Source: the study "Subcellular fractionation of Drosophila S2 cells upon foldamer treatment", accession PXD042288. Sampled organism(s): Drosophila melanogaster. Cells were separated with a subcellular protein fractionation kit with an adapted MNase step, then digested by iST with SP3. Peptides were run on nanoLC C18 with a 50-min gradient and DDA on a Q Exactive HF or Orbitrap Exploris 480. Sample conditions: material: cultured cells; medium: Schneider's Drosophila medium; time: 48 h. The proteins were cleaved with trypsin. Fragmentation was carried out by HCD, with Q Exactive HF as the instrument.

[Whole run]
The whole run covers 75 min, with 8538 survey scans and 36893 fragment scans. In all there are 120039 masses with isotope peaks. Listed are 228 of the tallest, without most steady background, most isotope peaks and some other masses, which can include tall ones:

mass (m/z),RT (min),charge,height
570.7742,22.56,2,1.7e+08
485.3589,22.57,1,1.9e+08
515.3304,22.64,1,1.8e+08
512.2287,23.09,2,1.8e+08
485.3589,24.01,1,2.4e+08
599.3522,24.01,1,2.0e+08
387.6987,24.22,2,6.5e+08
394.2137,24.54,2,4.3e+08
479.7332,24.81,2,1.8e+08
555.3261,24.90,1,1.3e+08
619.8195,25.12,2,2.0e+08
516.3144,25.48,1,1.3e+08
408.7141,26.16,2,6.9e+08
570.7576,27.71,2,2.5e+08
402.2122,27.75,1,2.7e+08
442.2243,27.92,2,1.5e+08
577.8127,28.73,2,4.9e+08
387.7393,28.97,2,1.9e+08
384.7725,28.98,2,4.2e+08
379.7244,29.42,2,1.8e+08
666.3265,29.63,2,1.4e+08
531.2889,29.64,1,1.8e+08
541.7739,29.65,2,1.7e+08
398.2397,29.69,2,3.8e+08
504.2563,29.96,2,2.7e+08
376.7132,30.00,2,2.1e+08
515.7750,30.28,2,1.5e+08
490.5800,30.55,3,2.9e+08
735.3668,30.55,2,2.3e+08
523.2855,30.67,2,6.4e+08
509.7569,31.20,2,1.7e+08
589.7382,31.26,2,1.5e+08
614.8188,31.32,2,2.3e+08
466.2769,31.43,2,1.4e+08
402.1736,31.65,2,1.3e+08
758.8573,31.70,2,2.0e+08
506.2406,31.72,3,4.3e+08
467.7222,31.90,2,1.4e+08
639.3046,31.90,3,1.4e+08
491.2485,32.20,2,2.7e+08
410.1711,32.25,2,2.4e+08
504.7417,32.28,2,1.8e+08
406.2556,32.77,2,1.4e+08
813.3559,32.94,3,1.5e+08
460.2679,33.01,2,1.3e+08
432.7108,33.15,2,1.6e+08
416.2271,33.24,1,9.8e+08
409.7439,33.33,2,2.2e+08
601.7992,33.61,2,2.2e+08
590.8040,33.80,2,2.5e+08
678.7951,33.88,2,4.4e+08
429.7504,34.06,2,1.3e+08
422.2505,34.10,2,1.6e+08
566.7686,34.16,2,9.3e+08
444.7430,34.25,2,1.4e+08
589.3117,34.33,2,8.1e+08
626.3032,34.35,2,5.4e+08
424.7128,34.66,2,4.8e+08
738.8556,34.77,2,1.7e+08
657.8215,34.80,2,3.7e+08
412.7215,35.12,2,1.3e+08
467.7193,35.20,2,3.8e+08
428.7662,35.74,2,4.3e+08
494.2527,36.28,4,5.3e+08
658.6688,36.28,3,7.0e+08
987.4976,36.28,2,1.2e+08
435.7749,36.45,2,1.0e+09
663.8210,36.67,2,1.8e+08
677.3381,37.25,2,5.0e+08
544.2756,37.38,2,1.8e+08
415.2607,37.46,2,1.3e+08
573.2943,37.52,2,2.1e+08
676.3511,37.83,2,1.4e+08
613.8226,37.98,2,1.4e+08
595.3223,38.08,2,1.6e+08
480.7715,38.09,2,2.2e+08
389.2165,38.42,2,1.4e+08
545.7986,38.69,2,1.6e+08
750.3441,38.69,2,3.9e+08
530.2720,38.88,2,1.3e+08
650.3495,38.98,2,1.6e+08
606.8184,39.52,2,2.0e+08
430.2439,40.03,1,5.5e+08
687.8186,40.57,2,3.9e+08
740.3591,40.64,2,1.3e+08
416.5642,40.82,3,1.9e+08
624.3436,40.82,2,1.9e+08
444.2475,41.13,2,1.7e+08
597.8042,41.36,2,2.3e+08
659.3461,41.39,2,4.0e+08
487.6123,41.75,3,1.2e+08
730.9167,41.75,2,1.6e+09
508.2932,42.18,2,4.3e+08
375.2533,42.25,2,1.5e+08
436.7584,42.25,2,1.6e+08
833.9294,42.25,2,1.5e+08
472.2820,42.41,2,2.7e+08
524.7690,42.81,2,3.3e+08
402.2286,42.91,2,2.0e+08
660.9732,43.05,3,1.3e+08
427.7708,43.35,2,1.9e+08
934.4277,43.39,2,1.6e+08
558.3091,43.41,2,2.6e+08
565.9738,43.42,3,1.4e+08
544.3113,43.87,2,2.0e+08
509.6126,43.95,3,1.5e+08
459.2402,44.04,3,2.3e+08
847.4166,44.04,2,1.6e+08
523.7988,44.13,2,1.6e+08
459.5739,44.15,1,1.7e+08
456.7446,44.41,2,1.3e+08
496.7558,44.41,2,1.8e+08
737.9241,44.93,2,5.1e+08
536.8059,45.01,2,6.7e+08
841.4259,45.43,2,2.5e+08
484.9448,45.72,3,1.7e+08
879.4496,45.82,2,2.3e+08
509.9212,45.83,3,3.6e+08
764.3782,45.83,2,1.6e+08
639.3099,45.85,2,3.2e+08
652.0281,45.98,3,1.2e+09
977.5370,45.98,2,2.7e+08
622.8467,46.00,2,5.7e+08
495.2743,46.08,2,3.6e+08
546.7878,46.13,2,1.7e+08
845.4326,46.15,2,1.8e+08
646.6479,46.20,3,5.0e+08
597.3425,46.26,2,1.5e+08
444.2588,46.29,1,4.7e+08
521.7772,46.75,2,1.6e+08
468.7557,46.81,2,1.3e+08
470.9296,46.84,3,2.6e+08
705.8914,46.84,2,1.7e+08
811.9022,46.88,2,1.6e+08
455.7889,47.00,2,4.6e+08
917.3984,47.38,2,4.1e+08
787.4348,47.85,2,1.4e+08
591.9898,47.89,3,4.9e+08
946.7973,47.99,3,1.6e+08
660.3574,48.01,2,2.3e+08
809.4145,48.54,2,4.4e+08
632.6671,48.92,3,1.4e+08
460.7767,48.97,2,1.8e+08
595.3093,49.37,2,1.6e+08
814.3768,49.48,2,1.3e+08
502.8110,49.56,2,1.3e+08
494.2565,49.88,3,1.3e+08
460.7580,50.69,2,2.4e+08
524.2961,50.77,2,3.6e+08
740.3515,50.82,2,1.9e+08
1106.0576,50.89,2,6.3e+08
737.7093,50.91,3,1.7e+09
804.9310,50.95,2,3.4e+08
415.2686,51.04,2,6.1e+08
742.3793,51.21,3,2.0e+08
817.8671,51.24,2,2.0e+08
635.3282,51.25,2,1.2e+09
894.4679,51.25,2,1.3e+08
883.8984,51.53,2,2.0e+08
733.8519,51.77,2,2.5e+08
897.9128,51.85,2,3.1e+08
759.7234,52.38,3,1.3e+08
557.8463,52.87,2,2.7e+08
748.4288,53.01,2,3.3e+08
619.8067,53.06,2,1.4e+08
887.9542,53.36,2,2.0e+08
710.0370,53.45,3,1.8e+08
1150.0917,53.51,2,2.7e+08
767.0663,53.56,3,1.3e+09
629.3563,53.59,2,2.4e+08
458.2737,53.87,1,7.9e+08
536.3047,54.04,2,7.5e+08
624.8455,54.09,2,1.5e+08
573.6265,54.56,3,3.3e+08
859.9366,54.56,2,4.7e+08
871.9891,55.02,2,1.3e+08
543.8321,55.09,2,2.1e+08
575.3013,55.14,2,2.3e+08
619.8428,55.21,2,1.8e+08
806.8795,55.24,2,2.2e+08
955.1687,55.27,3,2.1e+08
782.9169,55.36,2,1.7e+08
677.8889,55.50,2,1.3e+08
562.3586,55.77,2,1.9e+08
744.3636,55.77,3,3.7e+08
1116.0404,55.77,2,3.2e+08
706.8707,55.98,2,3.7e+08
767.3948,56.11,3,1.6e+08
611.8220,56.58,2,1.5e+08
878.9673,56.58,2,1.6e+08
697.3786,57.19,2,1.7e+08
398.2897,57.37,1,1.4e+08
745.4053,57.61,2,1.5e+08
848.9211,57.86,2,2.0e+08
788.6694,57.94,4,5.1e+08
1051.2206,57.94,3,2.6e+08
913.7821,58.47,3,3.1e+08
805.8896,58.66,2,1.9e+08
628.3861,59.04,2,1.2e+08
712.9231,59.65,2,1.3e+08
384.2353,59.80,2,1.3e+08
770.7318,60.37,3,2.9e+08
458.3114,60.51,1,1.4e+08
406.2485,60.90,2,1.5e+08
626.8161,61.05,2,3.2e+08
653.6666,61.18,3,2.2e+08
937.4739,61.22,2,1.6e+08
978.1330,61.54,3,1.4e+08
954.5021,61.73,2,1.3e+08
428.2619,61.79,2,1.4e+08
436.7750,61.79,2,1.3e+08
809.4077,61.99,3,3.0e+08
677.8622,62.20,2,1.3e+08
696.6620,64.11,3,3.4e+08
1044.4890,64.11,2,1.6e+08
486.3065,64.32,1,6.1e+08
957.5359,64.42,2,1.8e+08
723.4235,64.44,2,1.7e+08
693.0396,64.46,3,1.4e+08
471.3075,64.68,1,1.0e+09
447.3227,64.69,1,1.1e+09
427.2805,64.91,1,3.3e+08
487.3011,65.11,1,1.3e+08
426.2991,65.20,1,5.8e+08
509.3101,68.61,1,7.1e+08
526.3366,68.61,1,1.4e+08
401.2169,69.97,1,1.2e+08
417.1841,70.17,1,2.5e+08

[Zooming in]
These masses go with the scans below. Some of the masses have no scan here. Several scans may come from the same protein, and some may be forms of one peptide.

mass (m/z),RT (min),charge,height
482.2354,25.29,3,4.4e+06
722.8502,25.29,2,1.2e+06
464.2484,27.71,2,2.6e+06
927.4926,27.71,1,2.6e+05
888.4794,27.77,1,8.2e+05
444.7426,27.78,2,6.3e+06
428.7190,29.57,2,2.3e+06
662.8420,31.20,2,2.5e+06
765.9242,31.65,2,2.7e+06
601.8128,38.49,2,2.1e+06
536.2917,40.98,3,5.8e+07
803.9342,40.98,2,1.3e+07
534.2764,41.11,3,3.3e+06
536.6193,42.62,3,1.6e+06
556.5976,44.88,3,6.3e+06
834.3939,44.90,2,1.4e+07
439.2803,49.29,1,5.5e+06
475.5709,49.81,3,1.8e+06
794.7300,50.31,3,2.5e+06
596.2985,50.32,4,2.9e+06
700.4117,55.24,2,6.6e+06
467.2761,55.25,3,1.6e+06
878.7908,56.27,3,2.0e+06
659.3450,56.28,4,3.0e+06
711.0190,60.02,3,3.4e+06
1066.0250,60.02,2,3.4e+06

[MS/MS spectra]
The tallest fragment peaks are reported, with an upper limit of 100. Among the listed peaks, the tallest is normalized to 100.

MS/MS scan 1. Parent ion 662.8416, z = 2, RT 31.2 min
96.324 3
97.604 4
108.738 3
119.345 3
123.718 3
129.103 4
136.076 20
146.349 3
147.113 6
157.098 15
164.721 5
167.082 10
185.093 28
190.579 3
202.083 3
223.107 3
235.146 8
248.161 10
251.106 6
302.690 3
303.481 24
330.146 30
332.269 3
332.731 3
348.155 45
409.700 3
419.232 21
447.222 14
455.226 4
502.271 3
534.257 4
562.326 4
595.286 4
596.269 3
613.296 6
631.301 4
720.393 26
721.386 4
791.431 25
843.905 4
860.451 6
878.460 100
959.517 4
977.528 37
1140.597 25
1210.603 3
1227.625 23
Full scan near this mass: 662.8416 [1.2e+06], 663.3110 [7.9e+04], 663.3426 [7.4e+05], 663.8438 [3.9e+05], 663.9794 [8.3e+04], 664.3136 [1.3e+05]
Candidates, best first:
* PSYVSAGTNTVTK	99%
Fragment assignments:
y1-H2O	129.10
imm. Y	136.08
y1	147.11
a2	157.10
b2-H2O	167.08
b2	185.09
SY-CO internal	223.11
y2	248.16
SY internal	251.11
b3-H2O	330.15
b3	348.16
a4	419.23
b4	447.22
b5	534.26
y5	562.33
y7	720.39
y8	791.43
y9-H2O	860.45
y9	878.46
y10-H2O	959.52
y10	977.53
y11	1140.60
y12-NH3	1210.60
y12	1227.63

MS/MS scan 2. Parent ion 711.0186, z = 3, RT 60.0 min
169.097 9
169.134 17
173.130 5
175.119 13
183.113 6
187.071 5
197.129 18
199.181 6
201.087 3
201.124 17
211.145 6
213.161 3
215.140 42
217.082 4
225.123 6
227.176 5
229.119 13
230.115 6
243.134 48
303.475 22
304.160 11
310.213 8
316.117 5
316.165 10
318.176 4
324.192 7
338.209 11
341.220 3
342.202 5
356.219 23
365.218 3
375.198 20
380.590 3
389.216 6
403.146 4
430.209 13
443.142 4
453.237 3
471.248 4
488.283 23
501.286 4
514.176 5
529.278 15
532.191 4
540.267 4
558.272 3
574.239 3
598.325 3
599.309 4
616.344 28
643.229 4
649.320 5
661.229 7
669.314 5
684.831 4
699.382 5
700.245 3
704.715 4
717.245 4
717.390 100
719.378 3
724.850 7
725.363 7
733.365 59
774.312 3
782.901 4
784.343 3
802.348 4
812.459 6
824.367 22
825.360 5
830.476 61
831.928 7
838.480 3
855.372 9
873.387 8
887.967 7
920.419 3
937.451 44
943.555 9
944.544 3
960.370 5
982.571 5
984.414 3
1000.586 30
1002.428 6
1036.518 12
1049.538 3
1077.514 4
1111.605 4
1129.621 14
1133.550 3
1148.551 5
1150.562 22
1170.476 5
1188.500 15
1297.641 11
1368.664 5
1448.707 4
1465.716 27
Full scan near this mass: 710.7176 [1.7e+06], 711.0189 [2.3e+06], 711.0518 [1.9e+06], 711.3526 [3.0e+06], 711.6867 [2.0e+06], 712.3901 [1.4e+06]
Candidates, best first:
* EVLESEDAEEGLLTQLAER	99%
Fragment assignments:
y1	175.12
DA internal	187.07
LT-H2O internal	197.13
LL-CO internal	199.18
AE internal	201.09
a2	201.12
VL internal	213.16
LT internal	215.14
ES internal	217.08
LE-H2O internal	225.12
LL internal	227.18
b2	229.12
TQ internal	230.12
LE internal	243.13
y2	304.16
EDA internal	316.12
b3-H2O	324.19
b3	342.20
y3	375.20
SEDA internal	403.15
b4-H2O	453.24
b4	471.25
y4	488.28
b5-H2O	540.27
b5	558.27
y5-H2O	598.33
y5-NH3	599.31
y5	616.34
b6-H2O	669.31
y6-H2O	699.38
y6	717.39
b7-H2O	784.34
b7	802.35
y7-H2O	812.46
y7	830.48
b8-H2O	855.37
b8	873.39
y8	943.56
y9-H2O	982.57
b9-H2O	984.41
y9	1000.59
b9	1002.43
y10-H2O	1111.61
y10	1129.62
b11-H2O	1170.48
b11	1188.50

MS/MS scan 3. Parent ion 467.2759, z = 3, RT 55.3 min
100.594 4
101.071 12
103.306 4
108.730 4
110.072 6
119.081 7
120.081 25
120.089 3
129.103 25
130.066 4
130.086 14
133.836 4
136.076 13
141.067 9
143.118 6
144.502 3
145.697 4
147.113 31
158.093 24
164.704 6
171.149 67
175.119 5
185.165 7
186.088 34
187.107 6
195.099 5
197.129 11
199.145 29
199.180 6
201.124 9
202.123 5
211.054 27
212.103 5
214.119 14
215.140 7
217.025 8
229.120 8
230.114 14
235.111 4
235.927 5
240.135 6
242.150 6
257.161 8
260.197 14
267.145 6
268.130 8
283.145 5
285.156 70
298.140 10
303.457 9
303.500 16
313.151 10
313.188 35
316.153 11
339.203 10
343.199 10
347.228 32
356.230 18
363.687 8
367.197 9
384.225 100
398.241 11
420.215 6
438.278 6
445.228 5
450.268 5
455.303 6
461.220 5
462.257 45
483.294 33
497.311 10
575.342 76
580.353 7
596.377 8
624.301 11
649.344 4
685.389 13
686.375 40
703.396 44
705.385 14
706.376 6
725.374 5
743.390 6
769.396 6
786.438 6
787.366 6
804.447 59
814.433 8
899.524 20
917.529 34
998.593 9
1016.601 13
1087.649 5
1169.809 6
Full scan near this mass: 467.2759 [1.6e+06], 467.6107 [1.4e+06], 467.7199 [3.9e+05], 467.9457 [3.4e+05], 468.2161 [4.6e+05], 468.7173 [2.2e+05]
Candidates, best first:
* VVNAVLTQLDSLK	99%
Fragment assignments:
imm. Q	101.07
y1-H2O	129.10
y1-NH3	130.09
y1	147.11
NA-CO internal	158.09
a2	171.15
NA internal	186.09
LT-H2O internal	197.13
b2	199.15
SL internal	201.12
TQ-H2O internal	212.10
VN internal	214.12
LT internal	215.14
LD internal	229.12
TQ internal	230.11
QL internal	242.15
y2	260.20
VNA internal	285.16
LDS-H2O internal	298.14
b3	313.19
LDS internal	316.15
y6-H2O++	343.20
y3	347.23
a4	356.23
b4-NH3	367.20
b4	384.23
NAVL internal	398.24
y4-NH3	445.23
y8-H2O++	450.27
y4	462.26
b5	483.29
y5	575.34
b6	596.38
y6-H2O	685.39
y6-NH3	686.38
y6	703.40
y7-H2O	786.44
y7	804.45
y8-H2O	899.52
y8	917.53
y9-H2O	998.59
y9	1016.60

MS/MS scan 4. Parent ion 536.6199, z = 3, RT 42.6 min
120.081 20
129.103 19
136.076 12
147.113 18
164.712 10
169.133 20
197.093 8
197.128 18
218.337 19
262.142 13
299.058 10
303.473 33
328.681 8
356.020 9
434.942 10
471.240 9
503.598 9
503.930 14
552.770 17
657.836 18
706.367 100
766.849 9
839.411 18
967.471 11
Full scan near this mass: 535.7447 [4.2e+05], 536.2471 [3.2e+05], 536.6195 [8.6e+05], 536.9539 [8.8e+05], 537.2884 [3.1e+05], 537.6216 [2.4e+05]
Candidates, best first:
* VPPPIHQFSQ[+0.9840]TLDK	85%
* VPPPIHQ[+0.9840]FSQTLDK	5%
Same sequence; the site is what is uncertain.
Fragment assignments (top candidate):
imm. F	120.08
y1-H2O	129.10
y1	147.11
a2	169.13
b2	197.13
y2	262.14
y13+++	503.60
y13+++ isotope	503.93
y9++	552.77
y11++	657.84
y12++	706.37
y7	839.41
y8	967.47

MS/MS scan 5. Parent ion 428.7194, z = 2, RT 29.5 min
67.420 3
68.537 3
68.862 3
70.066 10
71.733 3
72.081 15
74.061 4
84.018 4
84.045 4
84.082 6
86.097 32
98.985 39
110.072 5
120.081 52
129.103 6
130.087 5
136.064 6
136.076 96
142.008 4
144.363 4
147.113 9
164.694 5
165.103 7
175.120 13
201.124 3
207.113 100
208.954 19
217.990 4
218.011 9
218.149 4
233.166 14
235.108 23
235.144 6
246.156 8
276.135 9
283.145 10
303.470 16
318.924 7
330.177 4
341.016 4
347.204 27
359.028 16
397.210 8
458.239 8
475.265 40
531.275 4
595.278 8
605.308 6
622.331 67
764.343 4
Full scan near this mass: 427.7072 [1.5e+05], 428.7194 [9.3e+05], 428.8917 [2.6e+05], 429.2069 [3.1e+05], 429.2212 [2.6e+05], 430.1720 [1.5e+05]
Candidates, best first:
* AYFQTAR	99%
Fragment assignments:
imm. T	74.06
imm. Q-NH3	84.05
imm. F	120.08
imm. Y	136.08
y1	175.12
a2	207.11
b2	235.11
y2	246.16
FQ internal	276.14
y3-NH3	330.18
y3	347.20
y4-NH3	458.24
y4	475.27
y5-NH3	605.31
y5	622.33

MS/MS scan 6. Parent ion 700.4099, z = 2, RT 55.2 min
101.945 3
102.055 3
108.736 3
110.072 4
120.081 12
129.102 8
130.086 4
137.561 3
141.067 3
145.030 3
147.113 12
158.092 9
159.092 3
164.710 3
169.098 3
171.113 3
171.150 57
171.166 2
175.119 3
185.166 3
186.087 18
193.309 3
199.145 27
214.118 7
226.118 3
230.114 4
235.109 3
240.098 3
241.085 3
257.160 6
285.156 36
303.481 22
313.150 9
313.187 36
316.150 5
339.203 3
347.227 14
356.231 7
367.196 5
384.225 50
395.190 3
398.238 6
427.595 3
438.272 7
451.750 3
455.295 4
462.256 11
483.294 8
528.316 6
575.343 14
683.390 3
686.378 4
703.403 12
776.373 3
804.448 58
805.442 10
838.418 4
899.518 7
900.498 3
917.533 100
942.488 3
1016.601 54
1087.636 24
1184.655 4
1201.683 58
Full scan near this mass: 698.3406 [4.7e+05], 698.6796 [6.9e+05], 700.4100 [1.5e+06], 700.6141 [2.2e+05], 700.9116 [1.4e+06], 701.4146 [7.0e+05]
Same neutral mass as scan 3, at another charge and at about the same time. Recurring here: scan 3's y1, y3, y4, y5, y6, y7, y8 and y9.
Candidates, best first:
* VVNAVLTQLDSLK	99%
Fragment assignments:
y1-H2O	129.10
y1-NH3	130.09
y1	147.11
NA-CO internal	158.09
AV internal	171.11
a2	171.15
NA internal	186.09
b2	199.15
VN internal	214.12
TQ internal	230.11
VNA internal	285.16
b3	313.19
LDS internal	316.15
y3	347.23
a4	356.23
b4-NH3	367.20
b4	384.23
NAVL internal	398.24
a5	455.30
y4	462.26
b5	483.29
y5	575.34
y6-NH3	686.38
y6	703.40
y7	804.45
y8-H2O	899.52
y8-NH3	900.50
y8	917.53
y9	1016.60
y10	1087.64
y11-NH3	1184.66
y11	1201.68

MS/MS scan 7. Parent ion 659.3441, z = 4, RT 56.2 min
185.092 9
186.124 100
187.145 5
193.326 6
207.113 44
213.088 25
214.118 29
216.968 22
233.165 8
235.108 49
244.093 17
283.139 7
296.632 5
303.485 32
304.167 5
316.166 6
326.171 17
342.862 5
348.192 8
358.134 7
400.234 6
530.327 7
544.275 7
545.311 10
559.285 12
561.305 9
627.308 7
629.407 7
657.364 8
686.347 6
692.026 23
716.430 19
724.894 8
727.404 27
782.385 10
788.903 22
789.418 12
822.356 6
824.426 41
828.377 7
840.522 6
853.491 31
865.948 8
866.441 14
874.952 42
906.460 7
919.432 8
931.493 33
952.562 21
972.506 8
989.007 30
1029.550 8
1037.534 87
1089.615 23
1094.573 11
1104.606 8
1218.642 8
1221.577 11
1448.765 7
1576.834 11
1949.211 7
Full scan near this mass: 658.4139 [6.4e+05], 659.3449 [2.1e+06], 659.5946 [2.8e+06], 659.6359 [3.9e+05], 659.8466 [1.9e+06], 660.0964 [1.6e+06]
Candidates, best first:
* NVSFLPDLTAEQTEHVHSVLLER	99%
Fragment assignments:
PD-CO internal	185.09
a2	186.12
SF-CO internal	207.11
PD internal	213.09
b2	214.12
SF internal	235.11
b3-H2O	283.14
y2	304.17
LPD internal	326.17
SFL internal	348.19
y4	530.33
b5-NH3	544.28
y9++	545.31
b5	561.31
y5	629.41
y18+++	692.03
y6	716.43
y13++	788.90
y14++	824.43
y7	853.49
y15-H2O++	865.95
y15-NH3++	866.44
y15++	874.95
y16++	931.49
y8	952.56
y17++	989.01
y18++	1037.53
y9	1089.62
y10	1218.64
y13	1576.83

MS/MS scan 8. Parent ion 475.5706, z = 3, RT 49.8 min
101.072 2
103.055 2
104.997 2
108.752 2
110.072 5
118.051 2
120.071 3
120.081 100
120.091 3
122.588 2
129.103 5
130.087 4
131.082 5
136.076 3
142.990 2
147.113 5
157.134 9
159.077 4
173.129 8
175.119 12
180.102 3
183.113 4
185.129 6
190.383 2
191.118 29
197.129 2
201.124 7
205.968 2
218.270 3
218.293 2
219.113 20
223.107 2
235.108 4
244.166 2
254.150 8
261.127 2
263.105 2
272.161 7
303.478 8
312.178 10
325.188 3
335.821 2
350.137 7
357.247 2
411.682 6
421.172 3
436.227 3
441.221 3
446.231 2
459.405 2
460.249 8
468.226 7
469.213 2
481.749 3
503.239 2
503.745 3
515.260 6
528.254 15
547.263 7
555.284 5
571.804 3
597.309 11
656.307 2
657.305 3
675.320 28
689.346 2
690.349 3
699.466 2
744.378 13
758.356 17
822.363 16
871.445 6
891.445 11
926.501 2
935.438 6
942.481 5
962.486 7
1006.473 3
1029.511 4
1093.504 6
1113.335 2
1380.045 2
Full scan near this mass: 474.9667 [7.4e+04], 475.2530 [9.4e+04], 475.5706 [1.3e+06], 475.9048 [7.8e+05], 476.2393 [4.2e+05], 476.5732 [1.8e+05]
Candidates, best first:
* FALSALM[+15.9949]FSEHR	99%
Fragment assignments:
imm. H	110.07
imm. F	120.08
SA-CO internal	131.08
AL-CO internal	157.13
SA internal	159.08
LS-CO internal	173.13
y1	175.12
LS-H2O internal	183.11
AL internal	185.13
a2	191.12
LS internal	201.12
b2	219.11
FS internal	235.11
ALS-H2O internal	254.15
LM[+15.9949] internal	261.13
ALS internal	272.16
y2	312.18
y6++	411.68
y7-CH4SO++	436.23
y3	441.22
y7++	468.23
y8++	503.75
y9-CH4SO++	515.26
y4	528.25
y9++	547.26
y5-H2O	657.31
y5	675.32
y6-CH4SO	758.36
y6	822.36
y7-CH4SO	871.45
y7	935.44
y8-CH4SO	942.48
y8	1006.47
y9-CH4SO	1029.51
y9	1093.50

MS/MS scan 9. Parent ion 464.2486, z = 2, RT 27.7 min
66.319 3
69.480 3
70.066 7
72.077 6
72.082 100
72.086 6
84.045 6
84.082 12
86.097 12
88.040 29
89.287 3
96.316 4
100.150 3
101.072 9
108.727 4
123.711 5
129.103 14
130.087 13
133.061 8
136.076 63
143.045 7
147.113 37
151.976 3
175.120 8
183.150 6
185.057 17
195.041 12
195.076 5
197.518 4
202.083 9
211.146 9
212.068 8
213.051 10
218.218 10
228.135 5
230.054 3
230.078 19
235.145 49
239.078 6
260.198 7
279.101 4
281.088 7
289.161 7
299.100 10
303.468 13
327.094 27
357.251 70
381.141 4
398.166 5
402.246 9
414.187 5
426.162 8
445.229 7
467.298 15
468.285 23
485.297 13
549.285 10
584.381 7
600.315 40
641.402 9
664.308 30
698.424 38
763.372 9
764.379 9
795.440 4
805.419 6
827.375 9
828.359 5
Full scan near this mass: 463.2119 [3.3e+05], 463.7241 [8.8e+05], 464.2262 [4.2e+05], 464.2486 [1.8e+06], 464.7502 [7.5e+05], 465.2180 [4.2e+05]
Candidates, best first:
* DNGGVQPLK	99%
Fragment assignments:
imm. P	70.07
imm. V	72.08
imm. Q-NH3	84.05
imm. K-NH3	84.08
imm. L/I	86.10
a1	88.04
imm. Q	101.07
y1-H2O	129.10
y1-NH3	130.09
y1	147.11
PL-CO internal	183.15
a2	202.08
PL internal	211.15
b2-H2O	212.07
b2-NH3	213.05
VQ internal	228.14
b2	230.08
y2	260.20
b4-NH3	327.09
y3	357.25
b5-NH3	426.16
y4-H2O	467.30
y4-NH3	468.29
y5	584.38
y6	641.40
y7	698.42
b8-H2O	763.37
y8-NH3	795.44
Looks chimeric with: VYDM[+15.9949]INR [z=2] - y1 175.12, y2 289.16, y3 402.25, y4 549.29, y5 664.31, y6 827.38

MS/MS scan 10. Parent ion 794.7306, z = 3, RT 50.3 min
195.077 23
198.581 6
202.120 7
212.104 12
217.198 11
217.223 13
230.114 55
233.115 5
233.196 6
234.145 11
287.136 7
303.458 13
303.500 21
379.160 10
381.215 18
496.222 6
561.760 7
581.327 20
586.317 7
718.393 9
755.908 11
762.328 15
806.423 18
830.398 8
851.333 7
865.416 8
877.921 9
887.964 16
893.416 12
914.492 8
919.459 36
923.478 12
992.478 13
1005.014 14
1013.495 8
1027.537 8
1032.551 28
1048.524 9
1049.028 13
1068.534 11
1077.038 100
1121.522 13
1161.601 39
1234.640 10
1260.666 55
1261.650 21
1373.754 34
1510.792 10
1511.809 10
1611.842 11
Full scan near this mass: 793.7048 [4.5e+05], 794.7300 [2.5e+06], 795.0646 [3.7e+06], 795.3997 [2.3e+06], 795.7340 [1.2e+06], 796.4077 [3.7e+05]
Candidates, best first:
* TQGSYAYTHLVEINSHSLFSK	99%
Fragment assignments:
a2	202.12
b2-H2O	212.10
b2	230.11
y2	234.15
b3	287.14
GSYA internal	379.16
y3	381.22
b9-H2O++	496.22
b10++	561.76
y5	581.33
y6	718.39
y13++	755.91
y14++	806.42
y15++	887.96
y8	919.46
y16++	923.48
b18-H2O++	992.48
y17++	1005.01
y9	1032.55
y18++	1048.52
y18++ isotope	1049.03
y19-NH3++	1068.53
y19++	1077.04
y10	1161.60
y11	1260.67
y12	1373.75
y13	1510.79
y14	1611.84

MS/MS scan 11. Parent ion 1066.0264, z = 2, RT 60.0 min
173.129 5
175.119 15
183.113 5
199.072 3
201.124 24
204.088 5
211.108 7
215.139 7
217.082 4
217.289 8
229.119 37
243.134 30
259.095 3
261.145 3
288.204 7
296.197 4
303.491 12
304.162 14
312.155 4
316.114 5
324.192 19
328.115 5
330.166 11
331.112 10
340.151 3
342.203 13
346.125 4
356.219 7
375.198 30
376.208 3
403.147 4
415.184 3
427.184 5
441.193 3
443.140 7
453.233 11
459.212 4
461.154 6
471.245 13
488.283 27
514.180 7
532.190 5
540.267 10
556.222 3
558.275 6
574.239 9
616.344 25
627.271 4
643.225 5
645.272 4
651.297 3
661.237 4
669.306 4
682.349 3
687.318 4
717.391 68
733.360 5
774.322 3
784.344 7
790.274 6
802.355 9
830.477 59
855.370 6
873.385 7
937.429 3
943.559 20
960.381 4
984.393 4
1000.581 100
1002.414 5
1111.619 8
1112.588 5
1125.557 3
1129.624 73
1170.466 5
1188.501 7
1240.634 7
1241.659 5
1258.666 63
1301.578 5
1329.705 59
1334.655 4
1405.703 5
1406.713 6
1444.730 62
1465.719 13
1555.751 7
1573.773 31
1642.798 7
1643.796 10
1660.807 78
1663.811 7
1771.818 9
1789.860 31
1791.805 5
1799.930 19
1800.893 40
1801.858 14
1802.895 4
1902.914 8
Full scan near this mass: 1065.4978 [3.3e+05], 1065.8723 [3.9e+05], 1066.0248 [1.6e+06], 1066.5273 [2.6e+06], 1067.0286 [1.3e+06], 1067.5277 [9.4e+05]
The same neutral mass as scan 2, at another charge and at about the same time. Recurring here: scan 2's y3, y4, y5, y6, y7, y8, y9 and y10.
Candidates, best first:
* EVLESEDAEEGLLTQLAER	99%
Fragment assignments:
y1	175.12
ES-H2O internal	199.07
a2	201.12
b2-H2O	211.11
LT internal	215.14
ES internal	217.08
b2	229.12
LE internal	243.13
EE internal	259.10
y2	304.16
LES-H2O internal	312.16
EDA internal	316.11
b3-H2O	324.19
ESE-H2O internal	328.12
LES internal	330.17
b3	342.20
ESE internal	346.13
y3	375.20
SEDA internal	403.15
b4-H2O	453.23
LESE internal	459.21
ESED internal	461.15
b4	471.25
y4	488.28
b5-H2O	540.27
b5	558.28
y5	616.34
b6-H2O	669.31
b6	687.32
y6	717.39
b7-H2O	784.34
b7	802.36
y7	830.48
b8-H2O	855.37
b8	873.39
y8	943.56
y9	1000.58
y10-H2O	1111.62
y10-NH3	1112.59
y10	1129.62
b11	1188.50
y11	1258.67
b12	1301.58
y12	1329.71
y13	1444.73
y14-H2O	1555.75
y14	1573.77
y15-H2O	1642.80
y15-H2O isotope	1643.80
y15	1660.81
y16	1789.86
y17	1902.91

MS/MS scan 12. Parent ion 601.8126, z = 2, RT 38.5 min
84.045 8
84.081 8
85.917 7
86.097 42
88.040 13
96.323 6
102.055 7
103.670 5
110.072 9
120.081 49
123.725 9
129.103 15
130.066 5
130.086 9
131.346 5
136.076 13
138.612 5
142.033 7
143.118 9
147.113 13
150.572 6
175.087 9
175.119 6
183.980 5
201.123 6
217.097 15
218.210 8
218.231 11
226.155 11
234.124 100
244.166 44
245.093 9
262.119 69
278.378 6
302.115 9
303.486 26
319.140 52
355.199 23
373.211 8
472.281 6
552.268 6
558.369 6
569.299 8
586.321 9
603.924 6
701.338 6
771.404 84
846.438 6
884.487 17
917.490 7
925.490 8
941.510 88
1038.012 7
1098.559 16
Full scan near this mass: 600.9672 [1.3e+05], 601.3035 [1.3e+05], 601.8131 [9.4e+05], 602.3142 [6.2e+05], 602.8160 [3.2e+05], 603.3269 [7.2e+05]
Candidates, best first:
* NFGIGQNVQ[+0.9840]PK	98%
Fragment assignments:
imm. Q-NH3	84.05
imm. K-NH3	84.08
imm. L/I	86.10
imm. F	120.08
y1-H2O	129.10
y1-NH3	130.09
y1	147.11
y2-H2O	226.16
a2	234.12
y2	244.17
b2-NH3	245.09
b2	262.12
b3-NH3	302.12
b3	319.14
y3-H2O	355.20
y3	373.21
y4	472.28
y5-NH3	569.30
y5	586.32
y7	771.40
y8	884.49
y9	941.51

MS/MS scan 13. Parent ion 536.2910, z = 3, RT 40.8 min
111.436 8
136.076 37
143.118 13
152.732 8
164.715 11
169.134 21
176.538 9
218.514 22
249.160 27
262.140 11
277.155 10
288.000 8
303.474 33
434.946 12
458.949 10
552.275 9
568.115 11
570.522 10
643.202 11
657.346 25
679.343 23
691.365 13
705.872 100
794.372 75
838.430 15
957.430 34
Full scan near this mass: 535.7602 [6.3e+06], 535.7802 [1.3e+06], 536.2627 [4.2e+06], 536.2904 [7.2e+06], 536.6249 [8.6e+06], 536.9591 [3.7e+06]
Relative to scan 4, the neutral mass is about 0.99 Da lighter. Shared peaks include scan 4's y2. Moved by the same mass, divided by the ion's charge: scan 4's y7 to 838.43, y9++ to 552.28, y11++ to 657.35, y12++ to 705.87.
Candidates, best first:
* VPPPIHQFSQTLDK	90%
Fragment assignments:
a2	169.13
y2	262.14
y9++	552.28
y11++	657.35
y6	691.37
y12++	705.87
y7	838.43

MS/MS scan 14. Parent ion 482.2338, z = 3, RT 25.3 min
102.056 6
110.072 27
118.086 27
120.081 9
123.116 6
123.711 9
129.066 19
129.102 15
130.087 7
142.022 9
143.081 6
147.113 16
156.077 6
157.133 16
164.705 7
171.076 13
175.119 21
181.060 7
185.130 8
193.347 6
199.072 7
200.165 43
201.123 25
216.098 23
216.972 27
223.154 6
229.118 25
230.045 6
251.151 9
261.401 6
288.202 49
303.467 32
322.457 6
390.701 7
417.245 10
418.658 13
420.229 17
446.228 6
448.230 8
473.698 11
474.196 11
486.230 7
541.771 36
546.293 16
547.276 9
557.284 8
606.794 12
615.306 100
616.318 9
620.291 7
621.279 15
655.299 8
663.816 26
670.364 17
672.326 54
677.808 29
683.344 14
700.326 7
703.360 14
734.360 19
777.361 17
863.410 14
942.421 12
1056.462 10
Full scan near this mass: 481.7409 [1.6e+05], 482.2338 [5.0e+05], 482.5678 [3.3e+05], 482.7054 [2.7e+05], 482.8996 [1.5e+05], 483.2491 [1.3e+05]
Candidates, best first:
* TNFNERHEEIR	99%
Fragment assignments:
imm. E	102.06
imm. H	110.07
imm. F	120.08
y1	175.12
b2-NH3	199.07
b2	216.10
y2	288.20
y3	417.25
y6++	420.23
y8++	541.77
y4	546.29
y9-NH3++	606.79
y9++	615.31
y10-NH3++	663.82
y10++	672.33
y5	683.34

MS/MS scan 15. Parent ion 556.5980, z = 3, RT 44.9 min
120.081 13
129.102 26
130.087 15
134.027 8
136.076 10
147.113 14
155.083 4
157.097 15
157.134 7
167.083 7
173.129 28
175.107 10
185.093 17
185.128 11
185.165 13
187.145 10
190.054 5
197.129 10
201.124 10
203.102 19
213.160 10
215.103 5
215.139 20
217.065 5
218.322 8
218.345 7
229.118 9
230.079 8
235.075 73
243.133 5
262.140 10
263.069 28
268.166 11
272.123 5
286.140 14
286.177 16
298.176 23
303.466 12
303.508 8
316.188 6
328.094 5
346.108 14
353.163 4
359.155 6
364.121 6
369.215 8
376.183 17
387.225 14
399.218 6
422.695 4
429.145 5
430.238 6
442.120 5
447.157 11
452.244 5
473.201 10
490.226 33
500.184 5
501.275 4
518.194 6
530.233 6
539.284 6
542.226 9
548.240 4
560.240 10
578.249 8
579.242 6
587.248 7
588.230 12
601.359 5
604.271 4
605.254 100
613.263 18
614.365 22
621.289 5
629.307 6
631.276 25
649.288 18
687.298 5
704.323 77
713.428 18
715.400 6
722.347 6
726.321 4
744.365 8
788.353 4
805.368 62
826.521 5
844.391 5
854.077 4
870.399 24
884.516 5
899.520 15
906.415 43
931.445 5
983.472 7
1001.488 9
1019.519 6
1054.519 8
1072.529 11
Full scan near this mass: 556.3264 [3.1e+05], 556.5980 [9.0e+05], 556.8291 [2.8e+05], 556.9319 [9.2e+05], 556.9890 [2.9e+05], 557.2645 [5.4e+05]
Candidates, best first:
* TC[+58.0055]TTLALTTVDNNDK	90%
Fragment assignments:
y1-H2O	129.10
y1-NH3	130.09
y1	147.11
LA-CO internal	157.13
TV-CO internal	173.13
TT-CO internal	175.11
TT-H2O internal	185.09
LA internal	185.13
TL-CO internal	187.15
TL-H2O internal	197.13
TV internal	201.12
TT internal	203.10
VD internal	215.10
TL internal	215.14
DN internal	230.08
a2	235.08
y2	262.14
b2	263.07
TLA-H2O internal	268.17
TLA internal	286.18
TTL-H2O internal	298.18
TTL internal	316.19
b3-H2O	346.11
y3-NH3	359.16
b3	364.12
y3	376.18
TTLA internal	387.23
b4-H2O	447.16
y4-NH3	473.20
y4	490.23
b5-H2O	560.24
b5	578.25
y5-H2O	587.25
y5-NH3	588.23
y5	605.25
a6	621.29
b6-H2O	631.28
b6	649.29
y6-NH3	687.30
y6	704.32
b7-H2O	744.37
y7	805.37
y8	906.42
y9-H2O	1001.49
y10-H2O	1072.53

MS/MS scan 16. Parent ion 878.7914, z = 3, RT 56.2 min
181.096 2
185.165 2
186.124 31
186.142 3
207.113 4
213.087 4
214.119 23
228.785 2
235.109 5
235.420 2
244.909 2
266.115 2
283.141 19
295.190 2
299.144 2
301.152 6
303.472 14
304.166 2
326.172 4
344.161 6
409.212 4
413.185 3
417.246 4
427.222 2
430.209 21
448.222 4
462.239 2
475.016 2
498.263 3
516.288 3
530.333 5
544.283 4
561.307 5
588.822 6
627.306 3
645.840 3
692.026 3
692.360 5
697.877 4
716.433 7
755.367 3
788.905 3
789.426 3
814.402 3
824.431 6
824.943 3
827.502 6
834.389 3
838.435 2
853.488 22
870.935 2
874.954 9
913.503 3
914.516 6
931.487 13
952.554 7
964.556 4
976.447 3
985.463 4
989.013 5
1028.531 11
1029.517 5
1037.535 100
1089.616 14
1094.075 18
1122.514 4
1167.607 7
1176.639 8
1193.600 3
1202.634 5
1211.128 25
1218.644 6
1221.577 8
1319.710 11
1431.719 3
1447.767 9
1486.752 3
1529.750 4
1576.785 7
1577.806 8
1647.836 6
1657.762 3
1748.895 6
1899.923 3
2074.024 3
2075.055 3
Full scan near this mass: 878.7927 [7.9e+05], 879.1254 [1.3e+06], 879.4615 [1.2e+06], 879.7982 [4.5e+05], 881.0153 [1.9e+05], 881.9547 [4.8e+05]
Same neutral mass as scan 7, at another charge and at about the same time. Recurring here: that scan's y9, y10, y13++, y14++, y15++, y16++, y17++ and y18++.
Candidates, best first:
* NVSFLPDLTAEQTEHVHSVLLER	99%
Fragment assignments:
a2	186.12
SF-CO internal	207.11
PD internal	213.09
b2	214.12
SF internal	235.11
b3-H2O	283.14
b3	301.15
y2	304.17
LPD internal	326.17
y3	417.25
PDLT internal	427.22
b4-H2O	430.21
b4	448.22
y4	530.33
b5-NH3	544.28
b5	561.31
y6	716.43
b7-H2O	755.37
y13++	788.91
y14++	824.43
y7	853.49
y15++	874.95
y16++	931.49
y8	952.55
y17++	989.01
y18-H2O++	1028.53
y18++	1037.54
y9	1089.62
y19++	1094.08
y20++	1167.61
y21-NH3++	1202.63
y21++	1211.13
y10	1218.64
y11	1319.71
y12	1447.77
y13	1576.79
y14	1647.84
y15	1748.90
y18	2074.02

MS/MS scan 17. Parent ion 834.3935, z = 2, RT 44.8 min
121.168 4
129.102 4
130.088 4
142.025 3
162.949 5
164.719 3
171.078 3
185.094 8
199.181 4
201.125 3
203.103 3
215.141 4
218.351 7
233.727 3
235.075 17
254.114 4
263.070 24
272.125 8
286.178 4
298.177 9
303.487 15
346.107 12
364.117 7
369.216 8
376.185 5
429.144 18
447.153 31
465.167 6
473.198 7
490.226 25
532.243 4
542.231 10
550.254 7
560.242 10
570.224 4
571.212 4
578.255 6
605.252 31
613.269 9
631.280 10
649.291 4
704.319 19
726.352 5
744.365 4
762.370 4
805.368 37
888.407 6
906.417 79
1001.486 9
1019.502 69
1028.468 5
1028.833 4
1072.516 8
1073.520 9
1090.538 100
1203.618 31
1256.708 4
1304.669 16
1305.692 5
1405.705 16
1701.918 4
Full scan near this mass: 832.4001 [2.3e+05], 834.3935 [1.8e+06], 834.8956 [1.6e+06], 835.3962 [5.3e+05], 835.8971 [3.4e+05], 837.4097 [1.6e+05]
The same neutral mass as scan 15, at another charge and at about the same time. Shared peaks include scan 15's b5, b6, y3, y4, y5, y6, y7 and y8.
Candidates, best first:
* TC[+58.0055]TTLALTTVDNNDK	90%
Fragment assignments:
y1-H2O	129.10
y1-NH3	130.09
TT-H2O internal	185.09
TV internal	201.13
TT internal	203.10
TL internal	215.14
a2	235.08
b2	263.07
TLA internal	286.18
b3-H2O	346.11
b3	364.12
y3	376.19
b4-H2O	447.15
b4	465.17
y4-NH3	473.20
y4	490.23
a5	550.25
b5-H2O	560.24
b5	578.26
y5	605.25
b6-H2O	631.28
b6	649.29
y6	704.32
b7-H2O	744.37
b7	762.37
y7	805.37
y8-H2O	888.41
y8	906.42
y9-H2O	1001.49
y9	1019.50
y10-NH3	1073.52
y10	1090.54
y11	1203.62
y12	1304.67
y13	1405.71

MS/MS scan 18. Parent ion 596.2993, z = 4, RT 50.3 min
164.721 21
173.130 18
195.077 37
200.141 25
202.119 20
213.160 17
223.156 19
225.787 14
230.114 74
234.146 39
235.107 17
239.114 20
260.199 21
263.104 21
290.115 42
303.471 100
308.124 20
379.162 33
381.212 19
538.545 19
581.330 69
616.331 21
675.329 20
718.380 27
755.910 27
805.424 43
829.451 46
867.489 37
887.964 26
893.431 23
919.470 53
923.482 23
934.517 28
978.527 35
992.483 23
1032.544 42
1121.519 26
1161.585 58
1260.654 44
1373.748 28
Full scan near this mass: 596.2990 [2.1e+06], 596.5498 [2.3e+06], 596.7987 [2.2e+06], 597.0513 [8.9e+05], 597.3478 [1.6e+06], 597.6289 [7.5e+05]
Same neutral mass as scan 10, in a different charge state and at about the same time. The peaks in common include scan 10's y8, y9, y10, y11, y12, y13++, y15++ and y16++.
Candidates, best first:
* TQGSYAYTHLVEINSHSLFSK	99%
Fragment assignments:
a2	202.12
LV internal	213.16
b2	230.11
y2	234.15
YA internal	235.11
TH internal	239.11
GSY-H2O internal	290.12
GSY internal	308.12
GSYA internal	379.16
y3	381.21
y5	581.33
y6	718.38
y13++	755.91
y7	805.42
y15++	887.96
y8	919.47
y16++	923.48
b18-H2O++	992.48
y9	1032.54
y10	1161.59
y11	1260.65
y12	1373.75

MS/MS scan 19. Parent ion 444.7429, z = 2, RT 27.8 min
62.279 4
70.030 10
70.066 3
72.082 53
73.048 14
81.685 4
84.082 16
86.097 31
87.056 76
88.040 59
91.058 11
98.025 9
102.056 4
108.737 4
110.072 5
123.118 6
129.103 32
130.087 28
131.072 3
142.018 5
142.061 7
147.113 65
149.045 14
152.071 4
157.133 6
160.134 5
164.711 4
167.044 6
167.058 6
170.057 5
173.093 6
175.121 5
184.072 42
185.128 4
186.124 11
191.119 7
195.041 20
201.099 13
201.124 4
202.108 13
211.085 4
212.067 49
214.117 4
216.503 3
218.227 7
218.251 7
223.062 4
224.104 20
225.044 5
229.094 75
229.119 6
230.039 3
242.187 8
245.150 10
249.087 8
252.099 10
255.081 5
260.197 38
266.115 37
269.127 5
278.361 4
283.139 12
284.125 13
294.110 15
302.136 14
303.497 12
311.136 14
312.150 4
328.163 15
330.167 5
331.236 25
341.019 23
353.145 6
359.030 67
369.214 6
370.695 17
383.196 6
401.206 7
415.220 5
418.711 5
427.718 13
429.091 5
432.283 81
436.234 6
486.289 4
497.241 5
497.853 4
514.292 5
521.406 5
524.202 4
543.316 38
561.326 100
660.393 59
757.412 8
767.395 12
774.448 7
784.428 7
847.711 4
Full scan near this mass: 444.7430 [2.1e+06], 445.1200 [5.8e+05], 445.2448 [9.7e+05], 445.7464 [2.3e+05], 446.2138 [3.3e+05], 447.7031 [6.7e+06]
Candidates, best first:
* NNVETALK	99%
Fragment assignments:
imm. V	72.08
imm. K-NH3	84.08
imm. L/I	86.10
a1	87.06
imm. E	102.06
y1-H2O	129.10
y1-NH3	130.09
y1	147.11
AL-CO internal	157.13
TA internal	173.09
AL internal	185.13
NV-CO internal	186.12
a2	201.10
VE-CO internal	201.12
b2-H2O	211.09
b2-NH3	212.07
NV internal	214.12
b2	229.09
VE internal	229.12
y2-H2O	242.19
y2	260.20
ETA-H2O internal	284.13
ETA internal	302.14
b3-NH3	311.14
b3	328.16
VET internal	330.17
y3	331.24
VETA internal	401.21
ETAL internal	415.22
y4	432.28
parent-NH3++	436.23
y5-H2O	543.32
y5	561.33
y6	660.39
y7-NH3	757.41

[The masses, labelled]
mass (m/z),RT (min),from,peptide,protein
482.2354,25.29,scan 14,TNFNERHEEIR,RpL7A
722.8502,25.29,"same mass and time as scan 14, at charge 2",TNFNERHEEIR,RpL7A
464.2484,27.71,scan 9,DNGGVQPLK,pch2
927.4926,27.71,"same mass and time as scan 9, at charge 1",DNGGVQPLK,pch2
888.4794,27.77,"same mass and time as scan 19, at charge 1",NNVETALK,pch2
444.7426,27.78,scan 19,NNVETALK,pch2
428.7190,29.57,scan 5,AYFQTAR,pch2
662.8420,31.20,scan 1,PSYVSAGTNTVTK,RpL7A
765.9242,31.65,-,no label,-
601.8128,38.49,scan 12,NFGIGQNVQ[+0.9840]PK,RpL7A
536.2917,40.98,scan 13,VPPPIHQFSQTLDK,RpL7A
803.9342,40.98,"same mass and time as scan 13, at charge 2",VPPPIHQFSQTLDK,RpL7A
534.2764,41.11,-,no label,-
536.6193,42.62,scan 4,VPPPIHQFSQ[+0.9840]TLDK (site uncertain),RpL7A
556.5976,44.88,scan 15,TC[+58.0055]TTLALTTVDNNDK,RpL7A
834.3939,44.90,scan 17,TC[+58.0055]TTLALTTVDNNDK,RpL7A
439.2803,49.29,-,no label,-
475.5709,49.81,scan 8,FALSALM[+15.9949]FSEHR,pch2
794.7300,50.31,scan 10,TQGSYAYTHLVEINSHSLFSK,pch2
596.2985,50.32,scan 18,TQGSYAYTHLVEINSHSLFSK,pch2
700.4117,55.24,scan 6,VVNAVLTQLDSLK,pch2
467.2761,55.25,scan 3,VVNAVLTQLDSLK,pch2
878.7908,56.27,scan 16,NVSFLPDLTAEQTEHVHSVLLER,pch2
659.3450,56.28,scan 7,NVSFLPDLTAEQTEHVHSVLLER,pch2
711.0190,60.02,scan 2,EVLESEDAEEGLLTQLAER,pch2
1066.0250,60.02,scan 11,EVLESEDAEEGLLTQLAER,pch2

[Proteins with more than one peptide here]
- Scans 1, 4, 12, 13, 14, 15 and 17: 5 peptides of Large ribosomal subunit protein eL8 (RpL7A, P46223). These scans cover residues 43-53, 81-94, 138-150, 203-217 and 229-239 of its 271 residues.
- Scans 2, 3, 5, 6, 7, 8, 9, 10, 11, 16, 18 and 19: 8 peptides of LD24646p (pch2, Q8SX76). These scans cover residues 28-42, 47-78, 146-157, 194-214, 269-281 and 340-358 of its 421 residues.